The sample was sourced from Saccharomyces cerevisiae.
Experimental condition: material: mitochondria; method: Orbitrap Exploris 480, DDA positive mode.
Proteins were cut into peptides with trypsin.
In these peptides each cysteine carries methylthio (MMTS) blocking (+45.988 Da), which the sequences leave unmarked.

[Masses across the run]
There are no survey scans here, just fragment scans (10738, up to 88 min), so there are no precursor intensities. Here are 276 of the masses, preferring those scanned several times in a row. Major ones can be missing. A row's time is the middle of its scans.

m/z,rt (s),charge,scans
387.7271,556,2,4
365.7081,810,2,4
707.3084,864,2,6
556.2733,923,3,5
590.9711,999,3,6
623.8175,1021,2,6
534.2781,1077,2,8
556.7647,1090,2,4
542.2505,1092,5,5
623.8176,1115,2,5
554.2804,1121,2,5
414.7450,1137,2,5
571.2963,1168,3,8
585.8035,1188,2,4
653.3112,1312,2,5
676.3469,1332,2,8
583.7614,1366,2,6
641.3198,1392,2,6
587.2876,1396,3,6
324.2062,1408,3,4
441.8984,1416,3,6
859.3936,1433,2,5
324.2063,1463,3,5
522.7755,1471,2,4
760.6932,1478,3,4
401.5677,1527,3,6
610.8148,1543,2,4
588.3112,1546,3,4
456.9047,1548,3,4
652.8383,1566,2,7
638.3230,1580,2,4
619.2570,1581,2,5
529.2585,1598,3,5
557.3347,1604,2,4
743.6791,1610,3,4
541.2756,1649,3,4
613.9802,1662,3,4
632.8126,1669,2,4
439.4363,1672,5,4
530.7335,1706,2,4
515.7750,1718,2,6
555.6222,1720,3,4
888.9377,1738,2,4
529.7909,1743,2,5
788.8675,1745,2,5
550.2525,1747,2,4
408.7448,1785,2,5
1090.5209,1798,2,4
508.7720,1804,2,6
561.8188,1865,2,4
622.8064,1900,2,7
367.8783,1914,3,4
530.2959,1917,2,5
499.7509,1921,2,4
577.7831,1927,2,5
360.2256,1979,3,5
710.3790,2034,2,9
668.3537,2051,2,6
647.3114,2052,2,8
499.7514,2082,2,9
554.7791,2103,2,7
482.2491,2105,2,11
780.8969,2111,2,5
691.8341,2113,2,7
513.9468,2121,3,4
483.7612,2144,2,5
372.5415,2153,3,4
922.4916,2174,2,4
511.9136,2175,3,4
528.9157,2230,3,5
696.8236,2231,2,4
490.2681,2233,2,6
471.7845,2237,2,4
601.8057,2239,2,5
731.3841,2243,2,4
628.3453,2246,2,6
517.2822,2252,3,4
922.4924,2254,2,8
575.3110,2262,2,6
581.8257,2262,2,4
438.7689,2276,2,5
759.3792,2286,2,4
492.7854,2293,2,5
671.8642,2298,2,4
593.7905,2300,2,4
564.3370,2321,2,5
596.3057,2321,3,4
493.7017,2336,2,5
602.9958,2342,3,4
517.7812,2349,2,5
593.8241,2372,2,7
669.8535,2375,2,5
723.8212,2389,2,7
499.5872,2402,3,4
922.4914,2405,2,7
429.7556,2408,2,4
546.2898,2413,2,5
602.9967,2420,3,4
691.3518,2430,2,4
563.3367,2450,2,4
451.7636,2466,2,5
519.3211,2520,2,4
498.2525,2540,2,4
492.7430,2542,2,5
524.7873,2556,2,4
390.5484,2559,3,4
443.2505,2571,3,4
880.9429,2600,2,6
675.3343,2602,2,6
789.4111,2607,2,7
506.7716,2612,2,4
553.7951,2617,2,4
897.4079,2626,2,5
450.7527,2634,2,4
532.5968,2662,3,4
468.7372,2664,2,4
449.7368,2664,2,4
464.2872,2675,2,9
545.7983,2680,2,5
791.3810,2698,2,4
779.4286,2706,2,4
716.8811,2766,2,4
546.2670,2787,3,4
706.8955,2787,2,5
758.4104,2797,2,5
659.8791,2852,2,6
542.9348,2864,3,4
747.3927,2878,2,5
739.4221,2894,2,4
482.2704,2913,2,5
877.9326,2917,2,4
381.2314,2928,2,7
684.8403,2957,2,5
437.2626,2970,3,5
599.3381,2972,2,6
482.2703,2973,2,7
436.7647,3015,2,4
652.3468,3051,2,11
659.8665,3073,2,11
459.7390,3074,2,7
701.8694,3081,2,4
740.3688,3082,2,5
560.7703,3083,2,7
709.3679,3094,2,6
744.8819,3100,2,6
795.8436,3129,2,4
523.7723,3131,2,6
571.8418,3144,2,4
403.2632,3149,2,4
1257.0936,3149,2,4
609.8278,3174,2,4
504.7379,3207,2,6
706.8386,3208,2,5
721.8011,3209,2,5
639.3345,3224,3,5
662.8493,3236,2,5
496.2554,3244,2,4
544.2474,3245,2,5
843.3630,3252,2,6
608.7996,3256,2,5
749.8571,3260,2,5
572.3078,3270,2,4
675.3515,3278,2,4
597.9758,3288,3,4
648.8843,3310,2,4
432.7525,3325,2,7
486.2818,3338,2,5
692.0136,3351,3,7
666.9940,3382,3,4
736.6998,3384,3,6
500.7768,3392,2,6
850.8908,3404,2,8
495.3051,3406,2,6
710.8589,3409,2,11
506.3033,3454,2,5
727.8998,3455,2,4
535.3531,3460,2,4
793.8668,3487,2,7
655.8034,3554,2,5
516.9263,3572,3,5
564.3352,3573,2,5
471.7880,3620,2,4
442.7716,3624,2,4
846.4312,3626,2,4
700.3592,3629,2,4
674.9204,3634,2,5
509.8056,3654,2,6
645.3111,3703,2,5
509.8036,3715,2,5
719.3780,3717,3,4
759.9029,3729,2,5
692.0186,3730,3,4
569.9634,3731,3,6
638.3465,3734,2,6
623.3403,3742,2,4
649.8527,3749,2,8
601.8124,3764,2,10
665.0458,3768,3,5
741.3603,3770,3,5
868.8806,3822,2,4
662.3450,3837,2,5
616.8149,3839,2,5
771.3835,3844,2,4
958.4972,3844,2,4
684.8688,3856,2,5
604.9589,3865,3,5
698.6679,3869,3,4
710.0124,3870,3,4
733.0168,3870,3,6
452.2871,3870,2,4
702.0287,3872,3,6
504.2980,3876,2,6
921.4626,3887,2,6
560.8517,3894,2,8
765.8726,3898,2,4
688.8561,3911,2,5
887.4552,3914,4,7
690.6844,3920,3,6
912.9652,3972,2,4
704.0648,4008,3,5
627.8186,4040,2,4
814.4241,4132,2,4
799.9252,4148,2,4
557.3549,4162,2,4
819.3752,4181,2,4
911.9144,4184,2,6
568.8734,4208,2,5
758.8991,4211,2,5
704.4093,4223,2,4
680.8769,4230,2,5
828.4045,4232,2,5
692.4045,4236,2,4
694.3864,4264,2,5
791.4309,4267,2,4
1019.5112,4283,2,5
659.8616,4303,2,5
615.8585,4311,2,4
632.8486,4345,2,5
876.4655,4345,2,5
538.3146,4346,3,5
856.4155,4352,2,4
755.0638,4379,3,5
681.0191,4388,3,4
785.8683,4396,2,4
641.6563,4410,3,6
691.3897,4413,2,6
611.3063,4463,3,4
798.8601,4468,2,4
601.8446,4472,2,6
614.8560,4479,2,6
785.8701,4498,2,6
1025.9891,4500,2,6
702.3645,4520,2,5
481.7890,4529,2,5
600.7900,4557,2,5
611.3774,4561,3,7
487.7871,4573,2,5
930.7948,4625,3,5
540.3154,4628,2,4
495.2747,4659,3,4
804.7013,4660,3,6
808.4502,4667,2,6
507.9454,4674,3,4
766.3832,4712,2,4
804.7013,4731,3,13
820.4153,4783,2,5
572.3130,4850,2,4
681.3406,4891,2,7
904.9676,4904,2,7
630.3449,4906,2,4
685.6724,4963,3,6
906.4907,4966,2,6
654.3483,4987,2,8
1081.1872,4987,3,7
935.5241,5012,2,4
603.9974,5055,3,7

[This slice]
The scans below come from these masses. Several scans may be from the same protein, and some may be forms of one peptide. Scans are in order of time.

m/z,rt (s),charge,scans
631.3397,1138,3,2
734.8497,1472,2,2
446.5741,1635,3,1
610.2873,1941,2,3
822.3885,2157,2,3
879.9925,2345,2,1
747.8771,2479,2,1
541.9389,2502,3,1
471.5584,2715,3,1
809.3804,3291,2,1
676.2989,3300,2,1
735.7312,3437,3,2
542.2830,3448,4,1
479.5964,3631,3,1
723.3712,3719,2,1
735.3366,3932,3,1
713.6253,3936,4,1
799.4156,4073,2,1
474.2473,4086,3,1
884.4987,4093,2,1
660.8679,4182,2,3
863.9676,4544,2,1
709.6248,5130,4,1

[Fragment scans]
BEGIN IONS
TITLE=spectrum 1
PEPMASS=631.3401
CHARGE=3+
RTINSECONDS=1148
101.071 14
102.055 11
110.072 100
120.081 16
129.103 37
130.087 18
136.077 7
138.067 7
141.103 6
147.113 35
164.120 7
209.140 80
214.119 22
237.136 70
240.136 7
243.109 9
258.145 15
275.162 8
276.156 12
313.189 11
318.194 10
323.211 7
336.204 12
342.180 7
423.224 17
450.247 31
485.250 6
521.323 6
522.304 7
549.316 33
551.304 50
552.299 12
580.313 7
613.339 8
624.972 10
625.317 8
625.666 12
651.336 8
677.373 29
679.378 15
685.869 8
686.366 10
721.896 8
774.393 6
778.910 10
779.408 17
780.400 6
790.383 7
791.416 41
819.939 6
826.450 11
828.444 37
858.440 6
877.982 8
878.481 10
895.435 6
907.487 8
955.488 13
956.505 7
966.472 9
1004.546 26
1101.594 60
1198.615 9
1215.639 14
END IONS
Shortlist:
* HVVNVQNPPKQEVFEK, probability 99%
From: Increased sodium tolerance protein 2 (IST2, P38250)
Peaks accounted for:
ion	m/z
imm Q	101.071
imm E	102.055
imm H	110.072
imm F	120.081
y1-H2O+	129.103
y1-NH3+	130.087
y1+	147.113
a2+	209.140
int(VN)	214.119
b2+	237.136
int(QN)	243.109
y2-H2O+	258.145
b5++	275.162
y2+	276.156
int(VVN)	313.189
b3-H2O+	318.194
int(PPK)	323.211
b3+	336.204
int(NVQ)	342.180
y3+	423.224
b4+	450.247
a5+	521.323
b5+	549.316
y9++	551.304
int(PPKQE)	580.313
precursor-NH3+++	625.666
y5+	651.336
b6+	677.373
int(PPKQEV)	679.378
b12++	685.869
b12++ M+1	686.366
y12++	721.896
b7-NH3+	774.393
y13++	778.910
y13++ M+1	779.408
b7+	791.416
y14-NH3++	819.939
y14++	828.444
y15++	877.982
y15++ M+1	878.481
y7+	907.487
y8+	1004.546
y9+	1101.594
y10-NH3+	1198.615
y10+	1215.639

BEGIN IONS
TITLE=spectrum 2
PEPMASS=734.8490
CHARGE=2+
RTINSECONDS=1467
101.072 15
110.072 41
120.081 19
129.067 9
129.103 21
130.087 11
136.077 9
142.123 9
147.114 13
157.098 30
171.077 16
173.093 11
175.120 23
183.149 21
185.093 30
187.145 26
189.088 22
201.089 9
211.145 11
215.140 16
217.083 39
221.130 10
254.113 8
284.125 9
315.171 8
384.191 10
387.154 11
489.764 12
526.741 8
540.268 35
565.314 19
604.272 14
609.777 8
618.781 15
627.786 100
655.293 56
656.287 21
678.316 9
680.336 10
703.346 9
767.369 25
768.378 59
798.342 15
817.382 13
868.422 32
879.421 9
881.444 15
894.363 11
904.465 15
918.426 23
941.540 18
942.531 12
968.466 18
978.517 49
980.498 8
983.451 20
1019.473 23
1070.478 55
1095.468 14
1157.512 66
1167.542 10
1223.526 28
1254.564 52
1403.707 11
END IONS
Shortlist:
* ITPSSDTSDYNIR, probability 99%
From: Membrane-anchored lipid-binding protein SIP3 (SIP3, P38717)
Peaks accounted for:
ion	m/z
imm Y	136.077
y1+	175.120
a2+	187.145
b2+	215.140
y6++	384.191
int(PSSD)	387.154
y9-H2O++	526.741
y4+	565.314
y11-H2O++	618.781
y11++	627.786
y12++	678.316
y5+	680.336
y6+	767.369
y7+	868.422
y8+	983.451
y9+	1070.478
y10+	1157.512
y11+	1254.564

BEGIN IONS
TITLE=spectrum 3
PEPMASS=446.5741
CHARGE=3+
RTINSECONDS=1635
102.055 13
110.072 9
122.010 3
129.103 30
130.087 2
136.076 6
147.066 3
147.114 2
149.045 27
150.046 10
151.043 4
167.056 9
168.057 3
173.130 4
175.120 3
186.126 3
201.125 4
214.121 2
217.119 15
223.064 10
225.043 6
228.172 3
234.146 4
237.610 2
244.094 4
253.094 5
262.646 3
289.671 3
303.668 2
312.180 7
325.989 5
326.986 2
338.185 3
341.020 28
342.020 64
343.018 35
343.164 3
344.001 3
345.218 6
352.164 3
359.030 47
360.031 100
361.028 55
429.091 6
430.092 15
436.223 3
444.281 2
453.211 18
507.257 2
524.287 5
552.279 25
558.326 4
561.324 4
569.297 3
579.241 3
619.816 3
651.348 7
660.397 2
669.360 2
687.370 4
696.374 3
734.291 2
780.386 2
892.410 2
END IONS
Shortlist:
* SLHDVVENVKPT, probability 99%
From: NAD-dependent malic enzyme, mitochondrial (MAE1, P36013)
Peaks accounted for:
ion	m/z
y1-H2O+	102.055
imm H	110.072
a2+	173.130
b2+	201.125
y2+	217.119
b3+	338.185
y3+	345.218
y4+	444.281
b4+	453.211
a5+	524.287
b5+	552.279
y5+	558.326
y10++	569.297
b6+	651.348
y6-H2O+	669.360
y6+	687.370
b7+	780.386

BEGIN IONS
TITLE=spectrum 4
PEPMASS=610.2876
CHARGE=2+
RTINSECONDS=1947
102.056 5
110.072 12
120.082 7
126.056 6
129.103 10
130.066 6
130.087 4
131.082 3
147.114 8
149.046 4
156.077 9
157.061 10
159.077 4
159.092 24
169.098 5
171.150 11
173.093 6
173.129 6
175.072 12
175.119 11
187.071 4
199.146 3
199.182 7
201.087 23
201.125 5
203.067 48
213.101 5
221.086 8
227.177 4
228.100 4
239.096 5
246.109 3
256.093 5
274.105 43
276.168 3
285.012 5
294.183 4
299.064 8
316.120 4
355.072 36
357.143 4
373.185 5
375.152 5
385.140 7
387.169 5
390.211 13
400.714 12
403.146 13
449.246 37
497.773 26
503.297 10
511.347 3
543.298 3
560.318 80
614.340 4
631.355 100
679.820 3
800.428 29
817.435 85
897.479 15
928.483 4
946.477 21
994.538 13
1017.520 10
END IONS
Shortlist:
* SDAEWAGINTR, probability 99%
From: NAD-dependent malic enzyme, mitochondrial (MAE1, P36013)
Peaks accounted for:
ion	m/z
imm E	102.056
int(DA-CO)	159.077
imm W	159.092
int(AE-CO)	173.093
a2+	175.072
y1+	175.119
int(DA)	187.071
int(AE)	201.087
b2+	203.067
a3+	246.109
b3-H2O+	256.093
b3+	274.105
y2+	276.168
y3-NH3+	373.185
a4+	375.152
b4-H2O+	385.140
int(AEW)	387.169
y3+	390.211
b4+	403.146
y4+	503.297
y5+	560.318
y6+	631.355
y7+	817.435
y8+	946.477
y9+	1017.520

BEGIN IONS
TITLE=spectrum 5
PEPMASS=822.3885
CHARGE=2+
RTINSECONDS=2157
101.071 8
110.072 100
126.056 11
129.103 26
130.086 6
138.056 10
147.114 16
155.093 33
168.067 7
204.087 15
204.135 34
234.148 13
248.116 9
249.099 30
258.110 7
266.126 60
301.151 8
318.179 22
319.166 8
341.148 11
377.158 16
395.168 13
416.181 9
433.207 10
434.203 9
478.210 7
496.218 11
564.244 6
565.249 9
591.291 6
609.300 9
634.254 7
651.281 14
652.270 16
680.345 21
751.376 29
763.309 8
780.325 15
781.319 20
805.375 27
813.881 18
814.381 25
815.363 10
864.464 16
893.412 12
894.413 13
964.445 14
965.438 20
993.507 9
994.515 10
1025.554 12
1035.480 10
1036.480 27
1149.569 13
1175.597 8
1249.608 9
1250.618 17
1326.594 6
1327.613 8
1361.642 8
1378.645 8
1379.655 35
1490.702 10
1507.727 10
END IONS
Shortlist:
* HQETLAAIESMDNGK, probability 99%
From: Aldehyde dehydrogenase 5, mitochondrial (ALD5, P40047)
Peaks accounted for:
ion	m/z
imm Q	101.071
imm H	110.072
y1-H2O+	129.103
y1-NH3+	130.086
y1+	147.114
y2+	204.135
b2-H2O+	248.116
b2-NH3+	249.099
int(QE)	258.110
b2+	266.126
y3-NH3+	301.151
y3+	318.179
b3-H2O+	377.158
b3+	395.168
y4-NH3+	416.181
y4+	433.207
b4-H2O+	478.210
b4+	496.218
y5+	564.244
b5-H2O+	591.291
b5+	609.300
y6-NH3+	634.254
y6+	651.281
b6+	680.345
b7+	751.376
y7+	780.325
precursor-NH3++	813.881
precursor-NH3++ M+1	814.381
b8+	864.464
y8+	893.412
y8+ M+1	894.413
y9+	964.445
b9+	993.507
b9+ M+1	994.515
y10+	1035.480
y12+	1249.608
b12+	1326.594
y13-NH3+	1361.642
y13+	1378.645

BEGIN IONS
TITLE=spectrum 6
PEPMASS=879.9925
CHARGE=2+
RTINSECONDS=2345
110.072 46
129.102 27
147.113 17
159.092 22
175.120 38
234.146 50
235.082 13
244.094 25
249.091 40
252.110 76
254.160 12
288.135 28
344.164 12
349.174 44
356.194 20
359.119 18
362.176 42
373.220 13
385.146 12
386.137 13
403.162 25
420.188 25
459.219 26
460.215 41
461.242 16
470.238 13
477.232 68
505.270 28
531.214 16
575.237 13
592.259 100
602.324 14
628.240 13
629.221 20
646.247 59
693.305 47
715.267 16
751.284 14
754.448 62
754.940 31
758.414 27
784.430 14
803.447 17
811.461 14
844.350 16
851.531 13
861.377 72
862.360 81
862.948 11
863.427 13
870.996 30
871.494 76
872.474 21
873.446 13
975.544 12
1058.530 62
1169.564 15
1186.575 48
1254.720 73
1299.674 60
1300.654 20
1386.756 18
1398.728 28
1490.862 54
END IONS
Shortlist:
* HNPRPIIFPLSNPTR, probability 99%
From: NAD-dependent malic enzyme, mitochondrial (MAE1, P36013)
Peaks accounted for:
ion	m/z
imm H	110.072
y1+	175.120
b2-NH3+	235.082
b2+	252.110
y3-NH3+	356.194
y3+	373.220
y4-NH3+	470.238
b4+	505.270
b5+	602.324
y13++	754.448
y7+	784.430
y14++	811.461
precursor-H2O++	870.996
precursor-NH3++	871.494
b8+	975.544
y11+	1254.720
b12+	1386.756
y13-NH3+	1490.862

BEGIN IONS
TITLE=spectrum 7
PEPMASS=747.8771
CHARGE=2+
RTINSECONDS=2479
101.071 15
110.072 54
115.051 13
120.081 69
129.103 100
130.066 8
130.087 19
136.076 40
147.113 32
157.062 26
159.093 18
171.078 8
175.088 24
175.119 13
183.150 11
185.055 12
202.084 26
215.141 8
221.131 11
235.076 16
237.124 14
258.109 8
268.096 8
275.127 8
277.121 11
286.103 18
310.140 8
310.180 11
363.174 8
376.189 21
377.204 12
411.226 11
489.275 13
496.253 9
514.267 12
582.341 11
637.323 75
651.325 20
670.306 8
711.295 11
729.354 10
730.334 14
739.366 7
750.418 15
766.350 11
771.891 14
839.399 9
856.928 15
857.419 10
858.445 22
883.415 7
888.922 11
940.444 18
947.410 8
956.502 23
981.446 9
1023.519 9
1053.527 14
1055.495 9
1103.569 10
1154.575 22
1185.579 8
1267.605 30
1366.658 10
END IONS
Shortlist:
* KVDESWLPETYK, probability 99%
From: Increased recombination centers protein 22 (IRC22, P40006)
Peaks accounted for:
ion	m/z
y1-H2O+	129.103
y1-NH3+	130.087
imm Y	136.076
y1+	147.113
imm W	159.093
y2+	310.180
y3+	411.226
y5+	637.323
precursor-NH3++	739.366
b7+	858.445
y8+	1023.519
b10+	1185.579
y11+	1366.658

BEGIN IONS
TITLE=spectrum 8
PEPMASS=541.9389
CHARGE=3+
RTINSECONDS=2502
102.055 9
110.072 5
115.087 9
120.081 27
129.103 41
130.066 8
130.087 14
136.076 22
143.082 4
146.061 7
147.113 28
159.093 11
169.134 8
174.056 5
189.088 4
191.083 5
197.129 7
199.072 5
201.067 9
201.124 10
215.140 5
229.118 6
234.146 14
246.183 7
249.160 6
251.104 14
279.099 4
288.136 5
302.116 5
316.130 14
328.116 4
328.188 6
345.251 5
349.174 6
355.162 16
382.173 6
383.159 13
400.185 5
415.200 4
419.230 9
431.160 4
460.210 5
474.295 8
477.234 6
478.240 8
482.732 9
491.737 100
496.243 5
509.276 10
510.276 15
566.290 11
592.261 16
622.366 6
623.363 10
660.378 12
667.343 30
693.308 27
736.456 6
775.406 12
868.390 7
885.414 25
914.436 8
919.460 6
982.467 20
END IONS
Shortlist:
* IKDSFNGSDWEVVK, probability 99%
From: Small ribosomal subunit protein mS42 (RSM26, P47141)
Peaks accounted for:
ion	m/z
imm E	102.055
imm F	120.081
y1-H2O+	129.103
y1-NH3+	130.087
y1+	147.113
imm W	159.093
y2+	246.183
y3+	345.251
y4+	474.295
b9++	482.732
y5+	660.378
y6+	775.406
y8+	919.460

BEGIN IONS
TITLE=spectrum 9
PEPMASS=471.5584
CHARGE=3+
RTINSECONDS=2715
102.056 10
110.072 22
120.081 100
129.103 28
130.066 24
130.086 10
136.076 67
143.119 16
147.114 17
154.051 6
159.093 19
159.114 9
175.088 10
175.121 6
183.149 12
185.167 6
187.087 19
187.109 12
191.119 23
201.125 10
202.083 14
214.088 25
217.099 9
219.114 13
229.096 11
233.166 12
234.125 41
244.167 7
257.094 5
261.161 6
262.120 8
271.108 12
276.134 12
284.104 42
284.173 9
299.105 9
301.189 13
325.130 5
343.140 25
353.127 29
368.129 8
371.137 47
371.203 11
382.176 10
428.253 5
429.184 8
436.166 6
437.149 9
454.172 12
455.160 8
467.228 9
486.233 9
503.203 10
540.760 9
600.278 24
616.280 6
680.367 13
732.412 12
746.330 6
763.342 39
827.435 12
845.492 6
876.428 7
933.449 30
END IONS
Shortlist:
* NFAFGLYNDSHK, probability 99%
From: BolA-like protein 1 (BOL1, Q3E793)
Peaks accounted for:
ion	m/z
imm H	110.072
imm F	120.081
y1-H2O+	129.103
y1-NH3+	130.086
imm Y	136.076
y1+	147.114
int(FA-CO)	191.119
int(FA)	219.114
a2+	234.125
b2+	262.120
int(AFG)	276.134
y2+	284.173
y3+	371.203
y6++	382.176
int(NDSH)	454.172
y8++	467.228
y4+	486.233
y9++	540.760
y5+	600.278
y6+	763.342
y7+	876.428
y8+	933.449

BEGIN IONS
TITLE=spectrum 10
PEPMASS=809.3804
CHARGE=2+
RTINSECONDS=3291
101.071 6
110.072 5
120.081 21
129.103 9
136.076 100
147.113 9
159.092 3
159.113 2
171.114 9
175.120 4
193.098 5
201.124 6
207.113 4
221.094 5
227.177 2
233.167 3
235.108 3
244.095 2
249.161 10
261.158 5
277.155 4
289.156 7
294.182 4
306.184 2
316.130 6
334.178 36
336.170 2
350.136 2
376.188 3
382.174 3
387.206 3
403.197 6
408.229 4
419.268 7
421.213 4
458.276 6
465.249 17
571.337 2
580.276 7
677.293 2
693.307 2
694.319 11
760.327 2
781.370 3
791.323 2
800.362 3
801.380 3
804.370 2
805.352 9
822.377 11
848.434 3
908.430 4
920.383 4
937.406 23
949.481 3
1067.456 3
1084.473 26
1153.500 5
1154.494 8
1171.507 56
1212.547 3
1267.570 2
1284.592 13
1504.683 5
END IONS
Shortlist:
* IGYLSFDQNDGNFK, probability 99%
From: Mitochondrial inner membrane m-AAA protease component YTA10 (AFG3, P39925)
Peaks accounted for:
ion	m/z
imm Q	101.071
imm F	120.081
y1-H2O+	129.103
imm Y	136.076
y1+	147.113
b2+	171.114
int(GY-CO)	193.098
int(LS)	201.124
int(SF-CO)	207.113
int(GY)	221.094
int(SF)	235.108
int(DQ)	244.095
y2-NH3+	277.155
y2+	294.182
a3+	306.184
b3+	334.178
int(SFD)	350.136
y3+	408.229
int(GYLS)	421.213
y4+	465.249
y5+	580.276
y6-NH3+	677.293
y6+	694.319
y7-H2O+	804.370
y7-NH3+	805.352
y7+	822.377
y8-NH3+	920.383
y8+	937.406
y9-NH3+	1067.456
y9+	1084.473
y10+	1171.507
y11-NH3+	1267.570
y11+	1284.592
y13+	1504.683

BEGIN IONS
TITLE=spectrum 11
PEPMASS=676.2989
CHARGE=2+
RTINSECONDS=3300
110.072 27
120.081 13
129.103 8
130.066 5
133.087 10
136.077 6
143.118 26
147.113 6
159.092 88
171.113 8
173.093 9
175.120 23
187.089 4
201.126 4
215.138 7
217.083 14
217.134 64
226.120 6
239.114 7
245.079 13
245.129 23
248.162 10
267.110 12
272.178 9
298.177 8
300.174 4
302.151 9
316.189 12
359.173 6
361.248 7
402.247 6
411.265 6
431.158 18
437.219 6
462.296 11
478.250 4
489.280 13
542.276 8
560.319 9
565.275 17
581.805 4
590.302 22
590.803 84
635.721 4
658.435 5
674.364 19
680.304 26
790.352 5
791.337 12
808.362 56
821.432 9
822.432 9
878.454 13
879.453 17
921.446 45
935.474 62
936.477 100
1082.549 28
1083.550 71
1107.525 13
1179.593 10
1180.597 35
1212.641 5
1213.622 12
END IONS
Shortlist:
* DEWLQDQFDR, probability 99%
From: PMA1 stabilization in the Golgi protein 1 (PSG1, P36081)
Peaks accounted for:
ion	m/z
imm F	120.081
imm W	159.092
y1+	175.120
a2+	217.083
b2+	245.079
b3+	431.158
y3+	437.219
y4+	565.275
y5+	680.304
y6-H2O+	790.352
y6-NH3+	791.337
y6+	808.362
y7+	921.446
y8+	1107.525

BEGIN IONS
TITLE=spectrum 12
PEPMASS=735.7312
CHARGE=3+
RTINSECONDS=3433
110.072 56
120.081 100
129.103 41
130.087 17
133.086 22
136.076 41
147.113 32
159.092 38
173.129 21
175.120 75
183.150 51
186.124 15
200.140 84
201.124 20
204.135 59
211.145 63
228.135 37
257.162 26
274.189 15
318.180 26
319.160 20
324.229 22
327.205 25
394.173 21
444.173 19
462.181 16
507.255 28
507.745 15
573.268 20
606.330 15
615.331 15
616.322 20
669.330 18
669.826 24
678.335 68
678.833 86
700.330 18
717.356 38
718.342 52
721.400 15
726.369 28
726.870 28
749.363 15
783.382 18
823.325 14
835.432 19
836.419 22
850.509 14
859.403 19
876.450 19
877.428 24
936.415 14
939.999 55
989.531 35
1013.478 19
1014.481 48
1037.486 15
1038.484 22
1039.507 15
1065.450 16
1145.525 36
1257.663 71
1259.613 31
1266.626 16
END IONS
Shortlist:
* NLVSLINGHPYLEVAHVSSR, probability 90%
From: Protein ARG5,6, mitochondrial (ARG5,6, Q01217)
Peaks accounted for:
ion	m/z
imm H	110.072
imm Y	136.076
y1+	175.120
a2+	200.140
b2+	228.135
b3+	327.205
y13++	726.369
y13++ M+1	726.870
y17++	939.999
y18++	989.531
y11+	1257.663

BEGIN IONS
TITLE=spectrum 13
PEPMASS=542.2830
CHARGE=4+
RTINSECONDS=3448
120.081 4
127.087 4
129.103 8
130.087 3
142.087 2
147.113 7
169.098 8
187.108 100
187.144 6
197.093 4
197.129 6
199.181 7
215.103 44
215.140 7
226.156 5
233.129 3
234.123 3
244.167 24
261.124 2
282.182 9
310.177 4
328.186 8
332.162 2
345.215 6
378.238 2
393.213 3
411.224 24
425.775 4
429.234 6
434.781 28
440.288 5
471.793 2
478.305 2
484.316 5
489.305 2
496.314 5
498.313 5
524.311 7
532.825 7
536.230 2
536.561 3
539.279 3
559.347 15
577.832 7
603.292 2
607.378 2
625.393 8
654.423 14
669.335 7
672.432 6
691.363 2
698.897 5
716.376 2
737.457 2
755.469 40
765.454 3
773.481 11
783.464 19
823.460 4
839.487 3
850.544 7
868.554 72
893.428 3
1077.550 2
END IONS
Shortlist:
* FLNNNLIPYALSDHIHER, probability 90%
From: Protein ARG5,6, mitochondrial (ARG5,6, Q01217)
Peaks accounted for:
ion	m/z
imm F	120.081
y9++	539.279
b5+	603.292
y11++	669.335
y5+	691.363
b6+	716.376
y7+	893.428
y9+	1077.550

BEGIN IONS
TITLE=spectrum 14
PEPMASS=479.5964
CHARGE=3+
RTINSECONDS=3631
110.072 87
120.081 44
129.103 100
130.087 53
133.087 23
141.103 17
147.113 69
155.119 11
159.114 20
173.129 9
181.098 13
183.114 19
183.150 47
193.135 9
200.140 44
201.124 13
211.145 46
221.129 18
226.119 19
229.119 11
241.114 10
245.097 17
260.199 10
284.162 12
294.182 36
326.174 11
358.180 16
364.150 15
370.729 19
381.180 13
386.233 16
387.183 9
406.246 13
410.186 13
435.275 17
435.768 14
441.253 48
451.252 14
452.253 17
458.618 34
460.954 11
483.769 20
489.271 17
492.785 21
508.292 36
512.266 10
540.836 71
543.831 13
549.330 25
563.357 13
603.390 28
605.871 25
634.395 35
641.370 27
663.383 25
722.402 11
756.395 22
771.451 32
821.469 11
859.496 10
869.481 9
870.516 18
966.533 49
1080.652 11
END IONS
Shortlist:
* NLDKPLDSIFFK, probability 99%
From: Glycerophosphocholine acyltransferase 1 (GPC1, P48236)
Peaks accounted for:
ion	m/z
imm F	120.081
y1-H2O+	129.103
y1-NH3+	130.087
y1+	147.113
a2+	200.140
y3++	221.129
y2+	294.182
int(PLD)	326.174
y3+	441.253
y8++	483.769
y5+	641.370
b6-H2O+	663.383
y6+	756.395
y7+	869.481
y8+	966.533

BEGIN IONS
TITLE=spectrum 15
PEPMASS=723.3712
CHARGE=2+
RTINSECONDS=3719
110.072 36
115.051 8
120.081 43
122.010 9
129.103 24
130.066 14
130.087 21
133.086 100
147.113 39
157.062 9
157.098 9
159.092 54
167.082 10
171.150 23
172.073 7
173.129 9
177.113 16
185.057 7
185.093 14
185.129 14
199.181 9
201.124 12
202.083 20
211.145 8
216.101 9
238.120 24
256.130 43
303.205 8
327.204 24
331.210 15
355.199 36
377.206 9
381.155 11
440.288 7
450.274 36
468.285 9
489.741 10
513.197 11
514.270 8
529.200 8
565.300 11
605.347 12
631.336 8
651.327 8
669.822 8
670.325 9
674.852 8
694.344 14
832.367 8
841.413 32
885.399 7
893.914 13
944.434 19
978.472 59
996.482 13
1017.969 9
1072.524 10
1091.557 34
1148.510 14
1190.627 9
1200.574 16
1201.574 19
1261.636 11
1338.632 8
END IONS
Shortlist:
* PSAVLHFEDFGVK, probability 99%
From: NAD-dependent malic enzyme, mitochondrial (MAE1, P36013)
Peaks accounted for:
ion	m/z
imm H	110.072
imm F	120.081
y1-H2O+	129.103
y1-NH3+	130.087
y1+	147.113
a2+	157.098
b2-H2O+	167.082
b2+	185.093
b3-H2O+	238.120
b3+	256.130
y3+	303.205
a4+	327.204
b4+	355.199
a5+	440.288
y4+	450.274
b5+	468.285
y8++	489.741
y5+	565.300
b6+	605.347
y11++	631.336
y12++	674.852
y6+	694.344
y7+	841.413
y8+	978.472
b9+	996.482
y9+	1091.557
y10+	1190.627
b11+	1200.574
b11+ M+1	1201.574

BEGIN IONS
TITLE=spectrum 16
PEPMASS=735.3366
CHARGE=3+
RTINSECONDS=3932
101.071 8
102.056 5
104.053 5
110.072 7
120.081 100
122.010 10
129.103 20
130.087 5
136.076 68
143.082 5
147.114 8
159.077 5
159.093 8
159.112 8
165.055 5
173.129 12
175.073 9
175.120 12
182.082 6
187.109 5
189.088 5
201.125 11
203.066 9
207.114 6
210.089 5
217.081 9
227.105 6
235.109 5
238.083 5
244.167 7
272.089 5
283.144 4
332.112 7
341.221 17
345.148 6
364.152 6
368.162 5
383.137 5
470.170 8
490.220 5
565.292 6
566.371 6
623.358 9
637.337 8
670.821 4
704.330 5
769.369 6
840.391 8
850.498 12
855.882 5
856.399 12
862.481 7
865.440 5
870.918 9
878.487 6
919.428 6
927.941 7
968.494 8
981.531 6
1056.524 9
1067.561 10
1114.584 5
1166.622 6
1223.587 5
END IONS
Shortlist:
* DSFNGSDWEVVKEEMIYR, probability 90%
From: Small ribosomal subunit protein mS42 (RSM26, P47141)
Peaks accounted for:
ion	m/z
imm E	102.056
imm M	104.053
imm F	120.081
imm Y	136.076
imm W	159.093
a2+	175.073
y1+	175.120
b2+	203.066
int(SF-CO)	207.114
int(SF)	235.109
y4-NH3++	283.144
y6+	840.391
y14++	870.918
y15-NH3++	919.428
y15++	927.941
y7+	968.494
y8+	1067.561
y9+	1166.622

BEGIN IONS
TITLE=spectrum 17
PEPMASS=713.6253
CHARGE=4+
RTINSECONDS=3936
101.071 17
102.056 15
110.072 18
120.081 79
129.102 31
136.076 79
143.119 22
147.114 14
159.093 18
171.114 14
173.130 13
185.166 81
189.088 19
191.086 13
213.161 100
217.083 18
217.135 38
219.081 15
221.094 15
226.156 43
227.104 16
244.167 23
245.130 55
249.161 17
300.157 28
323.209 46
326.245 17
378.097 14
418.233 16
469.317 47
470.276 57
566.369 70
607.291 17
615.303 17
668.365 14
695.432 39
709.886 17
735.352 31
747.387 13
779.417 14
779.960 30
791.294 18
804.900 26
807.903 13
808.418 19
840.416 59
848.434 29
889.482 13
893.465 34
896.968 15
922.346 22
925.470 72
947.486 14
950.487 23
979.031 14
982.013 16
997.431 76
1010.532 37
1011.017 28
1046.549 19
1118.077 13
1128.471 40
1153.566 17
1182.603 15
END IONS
Shortlist:
* VLIYGAGSAGLGIADQIVNHM[Oxidation]VTHGVDK, probability 90%
From: NAD-dependent malic enzyme, mitochondrial (MAE1, P36013)
Peaks accounted for:
ion	m/z
imm Q	101.071
imm H	110.072
y1-H2O+	129.102
imm Y	136.076
y1+	147.114
a2+	185.166
b2+	213.161
int(IAD)	300.157
b3+	326.245
y4+	418.233
y13++	747.387
y14++	804.900
y15-CH4SO++	808.418
y15++	840.416
b10+	889.482
y16++	896.968
y17++	925.470
y18++	982.013
y19++	1010.532
y22++	1118.077
y10+	1153.566

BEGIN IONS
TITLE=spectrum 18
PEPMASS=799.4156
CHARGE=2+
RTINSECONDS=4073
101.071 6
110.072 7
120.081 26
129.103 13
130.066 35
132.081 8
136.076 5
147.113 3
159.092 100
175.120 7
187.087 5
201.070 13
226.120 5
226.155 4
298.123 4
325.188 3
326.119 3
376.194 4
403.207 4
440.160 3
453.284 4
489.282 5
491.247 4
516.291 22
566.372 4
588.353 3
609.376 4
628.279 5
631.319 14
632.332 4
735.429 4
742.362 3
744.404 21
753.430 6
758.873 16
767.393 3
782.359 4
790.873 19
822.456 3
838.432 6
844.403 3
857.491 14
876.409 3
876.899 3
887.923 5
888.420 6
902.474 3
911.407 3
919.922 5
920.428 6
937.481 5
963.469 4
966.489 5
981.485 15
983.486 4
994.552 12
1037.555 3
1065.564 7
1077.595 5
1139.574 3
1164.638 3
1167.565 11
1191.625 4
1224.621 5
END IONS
Shortlist:
* GAFGTVVQAYLTQDK, probability 90%
From: Protein kinase MCK1 (MCK1, P21965)
Peaks accounted for:
ion	m/z
a2+	101.071
imm F	120.081
y1-H2O+	129.103
imm Y	136.076
y1+	147.113
y4+	491.247
b7+	632.332
y6+	767.393
y7+	838.432
y8+	966.489
y9+	1065.564
y10+	1164.638
b12-NH3+	1191.625

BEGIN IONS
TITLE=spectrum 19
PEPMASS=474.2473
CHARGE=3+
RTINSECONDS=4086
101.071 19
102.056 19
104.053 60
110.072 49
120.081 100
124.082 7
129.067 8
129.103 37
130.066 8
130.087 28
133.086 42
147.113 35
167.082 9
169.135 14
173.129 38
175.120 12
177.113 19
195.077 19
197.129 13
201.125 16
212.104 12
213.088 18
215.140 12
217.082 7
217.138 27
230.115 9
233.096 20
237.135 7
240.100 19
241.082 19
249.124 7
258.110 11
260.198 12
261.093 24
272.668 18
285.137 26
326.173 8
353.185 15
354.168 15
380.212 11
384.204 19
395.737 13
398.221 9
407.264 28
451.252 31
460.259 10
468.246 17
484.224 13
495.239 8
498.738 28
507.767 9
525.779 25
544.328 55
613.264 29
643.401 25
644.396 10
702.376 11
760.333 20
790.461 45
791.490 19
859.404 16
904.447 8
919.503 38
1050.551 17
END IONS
Shortlist:
* QEIMEFVHFLK, probability 99%
From: Mitochondrial inner membrane m-AAA protease component YTA10 (AFG3, P39925)
Peaks accounted for:
ion	m/z
a1+	101.071
imm E	102.056
imm M	104.053
imm H	110.072
imm F	120.081
y1-H2O+	129.103
y1-NH3+	130.087
y1+	147.113
a2+	230.115
int(ME-CO)	233.096
int(VH)	237.135
b2-H2O+	240.100
b2-NH3+	241.082
b2+	258.110
y2+	260.198
int(ME)	261.093
y4++	272.668
int(HF)	285.137
b3-H2O+	353.185
b3-NH3+	354.168
int(FVH)	384.204
y6++	395.737
int(HFL)	398.221
y3+	407.264
y7-H2O++	451.252
y7++	460.259
precursor-H2O+++	468.246
b4-H2O+	484.224
b8-H2O++	498.738
y8++	525.779
y4+	544.328
b5-H2O+	613.264
y5+	643.401
b6-H2O+	760.333
y6+	790.461
b7-H2O+	859.404
y7+	919.503
y8+	1050.551

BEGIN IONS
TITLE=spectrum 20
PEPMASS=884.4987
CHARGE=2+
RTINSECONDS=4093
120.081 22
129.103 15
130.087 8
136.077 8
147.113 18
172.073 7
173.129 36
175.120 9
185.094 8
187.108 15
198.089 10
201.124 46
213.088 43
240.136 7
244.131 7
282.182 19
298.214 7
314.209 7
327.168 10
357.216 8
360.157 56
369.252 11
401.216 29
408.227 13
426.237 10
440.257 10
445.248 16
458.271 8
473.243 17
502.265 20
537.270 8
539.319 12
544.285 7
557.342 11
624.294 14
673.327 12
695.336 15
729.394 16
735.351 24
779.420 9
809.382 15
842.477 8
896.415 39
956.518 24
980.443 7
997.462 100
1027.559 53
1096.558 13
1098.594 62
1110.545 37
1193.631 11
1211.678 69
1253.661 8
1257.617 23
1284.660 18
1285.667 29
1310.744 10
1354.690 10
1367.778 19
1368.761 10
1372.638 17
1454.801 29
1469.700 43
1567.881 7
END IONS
Shortlist:
* TVISGVLAANLNLTPER, probability 99%
From: Ribosome-recycling factor, mitochondrial (RRF1, P38771)
Peaks accounted for:
ion	m/z
a2+	173.129
y1+	175.120
b2+	201.124
int(SGV)	244.131
b3+	314.209
int(VISG)	357.216
y3+	401.216
int(NLTP)	426.237
b5-H2O+	440.257
y4+	502.265
b6-H2O+	539.319
y6+	729.394
y7+	842.477
y8+	956.518
y9+	1027.559
y10+	1098.594
y11+	1211.678
y12+	1310.744
b14+	1367.778
y14+	1454.801
y15+	1567.881
Further peaks fit a co-eluting peptide: VSLPDFITSNASENFK [z=2] - y1+ 147.113, b2+ 187.108, y3+ 408.227, y4+ 537.270, y6+ 695.336, y7+ 809.382, y8+ 896.415, y9+ 997.462, y10+ 1110.545, y11+ 1257.617, y12+ 1372.638, y13+ 1469.700

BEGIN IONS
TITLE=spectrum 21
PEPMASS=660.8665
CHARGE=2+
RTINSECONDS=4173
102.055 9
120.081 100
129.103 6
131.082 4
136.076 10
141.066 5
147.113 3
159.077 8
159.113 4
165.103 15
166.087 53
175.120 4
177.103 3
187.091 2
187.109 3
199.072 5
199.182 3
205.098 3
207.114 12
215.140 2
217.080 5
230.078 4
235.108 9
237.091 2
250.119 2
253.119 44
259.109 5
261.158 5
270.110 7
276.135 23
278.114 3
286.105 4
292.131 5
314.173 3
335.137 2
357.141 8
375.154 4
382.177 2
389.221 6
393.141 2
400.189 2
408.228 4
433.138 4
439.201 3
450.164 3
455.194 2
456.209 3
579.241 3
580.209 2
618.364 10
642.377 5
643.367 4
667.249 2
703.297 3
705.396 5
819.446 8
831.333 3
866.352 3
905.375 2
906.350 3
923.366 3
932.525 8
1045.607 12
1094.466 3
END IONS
Shortlist:
* FQLLNSPLFNK, probability 99%
From: NAD-dependent malic enzyme, mitochondrial (MAE1, P36013)
Peaks accounted for:
ion	m/z
imm F	120.081
y1-H2O+	129.103
y1+	147.113
b2-NH3+	259.109
y2+	261.158
b2+	276.135
b3+	389.221
y3+	408.228
y5+	618.364
y6+	705.396
y7+	819.446
y8+	932.525
y9+	1045.607

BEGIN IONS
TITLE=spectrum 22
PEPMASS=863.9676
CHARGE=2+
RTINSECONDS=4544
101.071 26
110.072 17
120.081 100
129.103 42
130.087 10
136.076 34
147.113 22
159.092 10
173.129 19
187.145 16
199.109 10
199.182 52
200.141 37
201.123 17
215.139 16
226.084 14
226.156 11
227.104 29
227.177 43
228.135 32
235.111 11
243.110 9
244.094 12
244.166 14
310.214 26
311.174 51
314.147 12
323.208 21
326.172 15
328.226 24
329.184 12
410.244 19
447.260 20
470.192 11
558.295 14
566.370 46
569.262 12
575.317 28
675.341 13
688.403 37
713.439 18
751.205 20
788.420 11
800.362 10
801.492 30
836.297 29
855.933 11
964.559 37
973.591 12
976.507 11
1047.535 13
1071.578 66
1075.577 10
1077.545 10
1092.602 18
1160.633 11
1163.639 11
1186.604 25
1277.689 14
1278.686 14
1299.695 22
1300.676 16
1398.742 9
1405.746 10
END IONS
Shortlist:
* NLTVLDPSVLTYYTK, probability 99%
From: Peroxisomal membrane protein PEX25 (PEX25, Q02969)
Peaks accounted for:
ion	m/z
y1-H2O+	129.103
y1-NH3+	130.087
imm Y	136.076
y1+	147.113
a2+	200.141
b2+	228.135
b3-H2O+	311.174
int(LDP)	326.172
b3+	329.184
b4-H2O+	410.244
y5+	675.341
y6+	788.420
y9+	1071.578
y10+	1186.604
y11+	1299.695

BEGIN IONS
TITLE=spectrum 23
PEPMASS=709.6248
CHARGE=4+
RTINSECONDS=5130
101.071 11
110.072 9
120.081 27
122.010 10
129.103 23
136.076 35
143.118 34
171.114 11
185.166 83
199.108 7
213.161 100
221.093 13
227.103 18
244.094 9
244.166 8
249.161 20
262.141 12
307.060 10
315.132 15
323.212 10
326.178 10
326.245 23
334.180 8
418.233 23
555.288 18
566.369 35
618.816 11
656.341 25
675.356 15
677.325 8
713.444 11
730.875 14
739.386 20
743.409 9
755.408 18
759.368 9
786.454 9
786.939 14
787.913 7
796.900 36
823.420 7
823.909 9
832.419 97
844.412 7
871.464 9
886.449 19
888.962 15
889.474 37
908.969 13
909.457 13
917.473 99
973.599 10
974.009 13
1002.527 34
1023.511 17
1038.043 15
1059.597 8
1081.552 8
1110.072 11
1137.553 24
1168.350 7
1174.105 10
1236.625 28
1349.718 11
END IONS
Relative to scan 17, the neutral mass is about 16.00 Da lighter. Shared peaks include scan 17's b2+, b3+ and y4+. Shifted by that mass, divided by the ion's charge: that scan's y10+ to 1137.553, y13++ to 739.386, y14++ to 796.900, y15++ to 832.419, y16++ to 888.962.
Shortlist:
* VLIYGAGSAGLGIADQIVNHMVTHGVDK, probability 99%
From: NAD-dependent malic enzyme, mitochondrial (MAE1, P36013)
Peaks accounted for:
ion	m/z
imm Q	101.071
imm H	110.072
y1-H2O+	129.103
imm Y	136.076
int(GL-CO)	143.118
int(GL)	171.114
a2+	185.166
b2+	213.161
int(YG)	221.093
int(DQ)	244.094
y2+	262.141
int(ADQ)	315.132
b3+	326.245
int(IYG)	334.180
y4+	418.233
y5+	555.288
y11++	618.816
y6+	656.341
y12++	675.356
y13-NH3++	730.875
y13++	739.386
b8-H2O+	743.409
y7+	755.408
y14++	796.900
y15-H2O++	823.420
y15-NH3++	823.909
y15++	832.419
b10-H2O+	871.464
y8+	886.449
y16++	888.962
y17++	917.473
y18++	974.009
y19++	1002.527
y9+	1023.511
y20++	1038.043
b12+	1059.597
y21++	1081.552
y22++	1110.072
y10+	1137.553
y24++	1174.105
y11+	1236.625
y12+	1349.718

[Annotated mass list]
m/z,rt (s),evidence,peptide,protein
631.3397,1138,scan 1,HVVNVQNPPKQEVFEK,IST2
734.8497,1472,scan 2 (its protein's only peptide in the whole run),ITPSSDTSDYNIR,SIP3 (rests on one peptide)
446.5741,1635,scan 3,SLHDVVENVKPT,MAE1
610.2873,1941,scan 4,SDAEWAGINTR,MAE1
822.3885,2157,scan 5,HQETLAAIESMDNGK,ALD5
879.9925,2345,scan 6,HNPRPIIFPLSNPTR,MAE1
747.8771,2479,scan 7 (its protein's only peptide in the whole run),KVDESWLPETYK,IRC22 (rests on one peptide)
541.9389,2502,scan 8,IKDSFNGSDWEVVK,RSM26
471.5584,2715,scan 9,NFAFGLYNDSHK,BOL1
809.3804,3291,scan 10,IGYLSFDQNDGNFK,AFG3
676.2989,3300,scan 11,DEWLQDQFDR,PSG1
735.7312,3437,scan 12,NLVSLINGHPYLEVAHVSSR,"ARG5,6"
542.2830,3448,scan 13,FLNNNLIPYALSDHIHER,"ARG5,6"
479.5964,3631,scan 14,NLDKPLDSIFFK,GPC1
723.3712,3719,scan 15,PSAVLHFEDFGVK,MAE1
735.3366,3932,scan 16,DSFNGSDWEVVKEEMIYR,RSM26
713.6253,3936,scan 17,VLIYGAGSAGLGIADQIVNHM[Oxidation]VTHGVDK,MAE1
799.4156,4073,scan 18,GAFGTVVQAYLTQDK,MCK1
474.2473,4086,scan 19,QEIMEFVHFLK,AFG3
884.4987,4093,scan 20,TVISGVLAANLNLTPER,RRF1
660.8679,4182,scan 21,FQLLNSPLFNK,MAE1
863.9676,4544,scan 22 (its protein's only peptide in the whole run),NLTVLDPSVLTYYTK,PEX25 (rests on one peptide)
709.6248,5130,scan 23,VLIYGAGSAGLGIADQIVNHMVTHGVDK,MAE1

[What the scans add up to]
- Scans 3, 4, 6, 15, 17, 21 and 23: 6 peptides of NAD-dependent malic enzyme, mitochondrial (MAE1, P36013). These scans cover residues 101-111, 323-335, 382-409, 443-465 and 488-502 of its 669 residues.
- Scans 8 and 16: 2 peptides of Small ribosomal subunit protein mS42 (RSM26, P47141). These scans cover residues 123-142 of its 266 residues.
- Scans 10 and 19: 2 peptides of Mitochondrial inner membrane m-AAA protease component YTA10 (AFG3, P39925). These scans cover residues 298-308 and 655-668 of its 761 residues.
- Scans 12 and 13: 2 peptides of Protein ARG5,6, mitochondrial (ARG5,6, Q01217). These scans cover residues 555-574 and 718-735 of its 863 residues.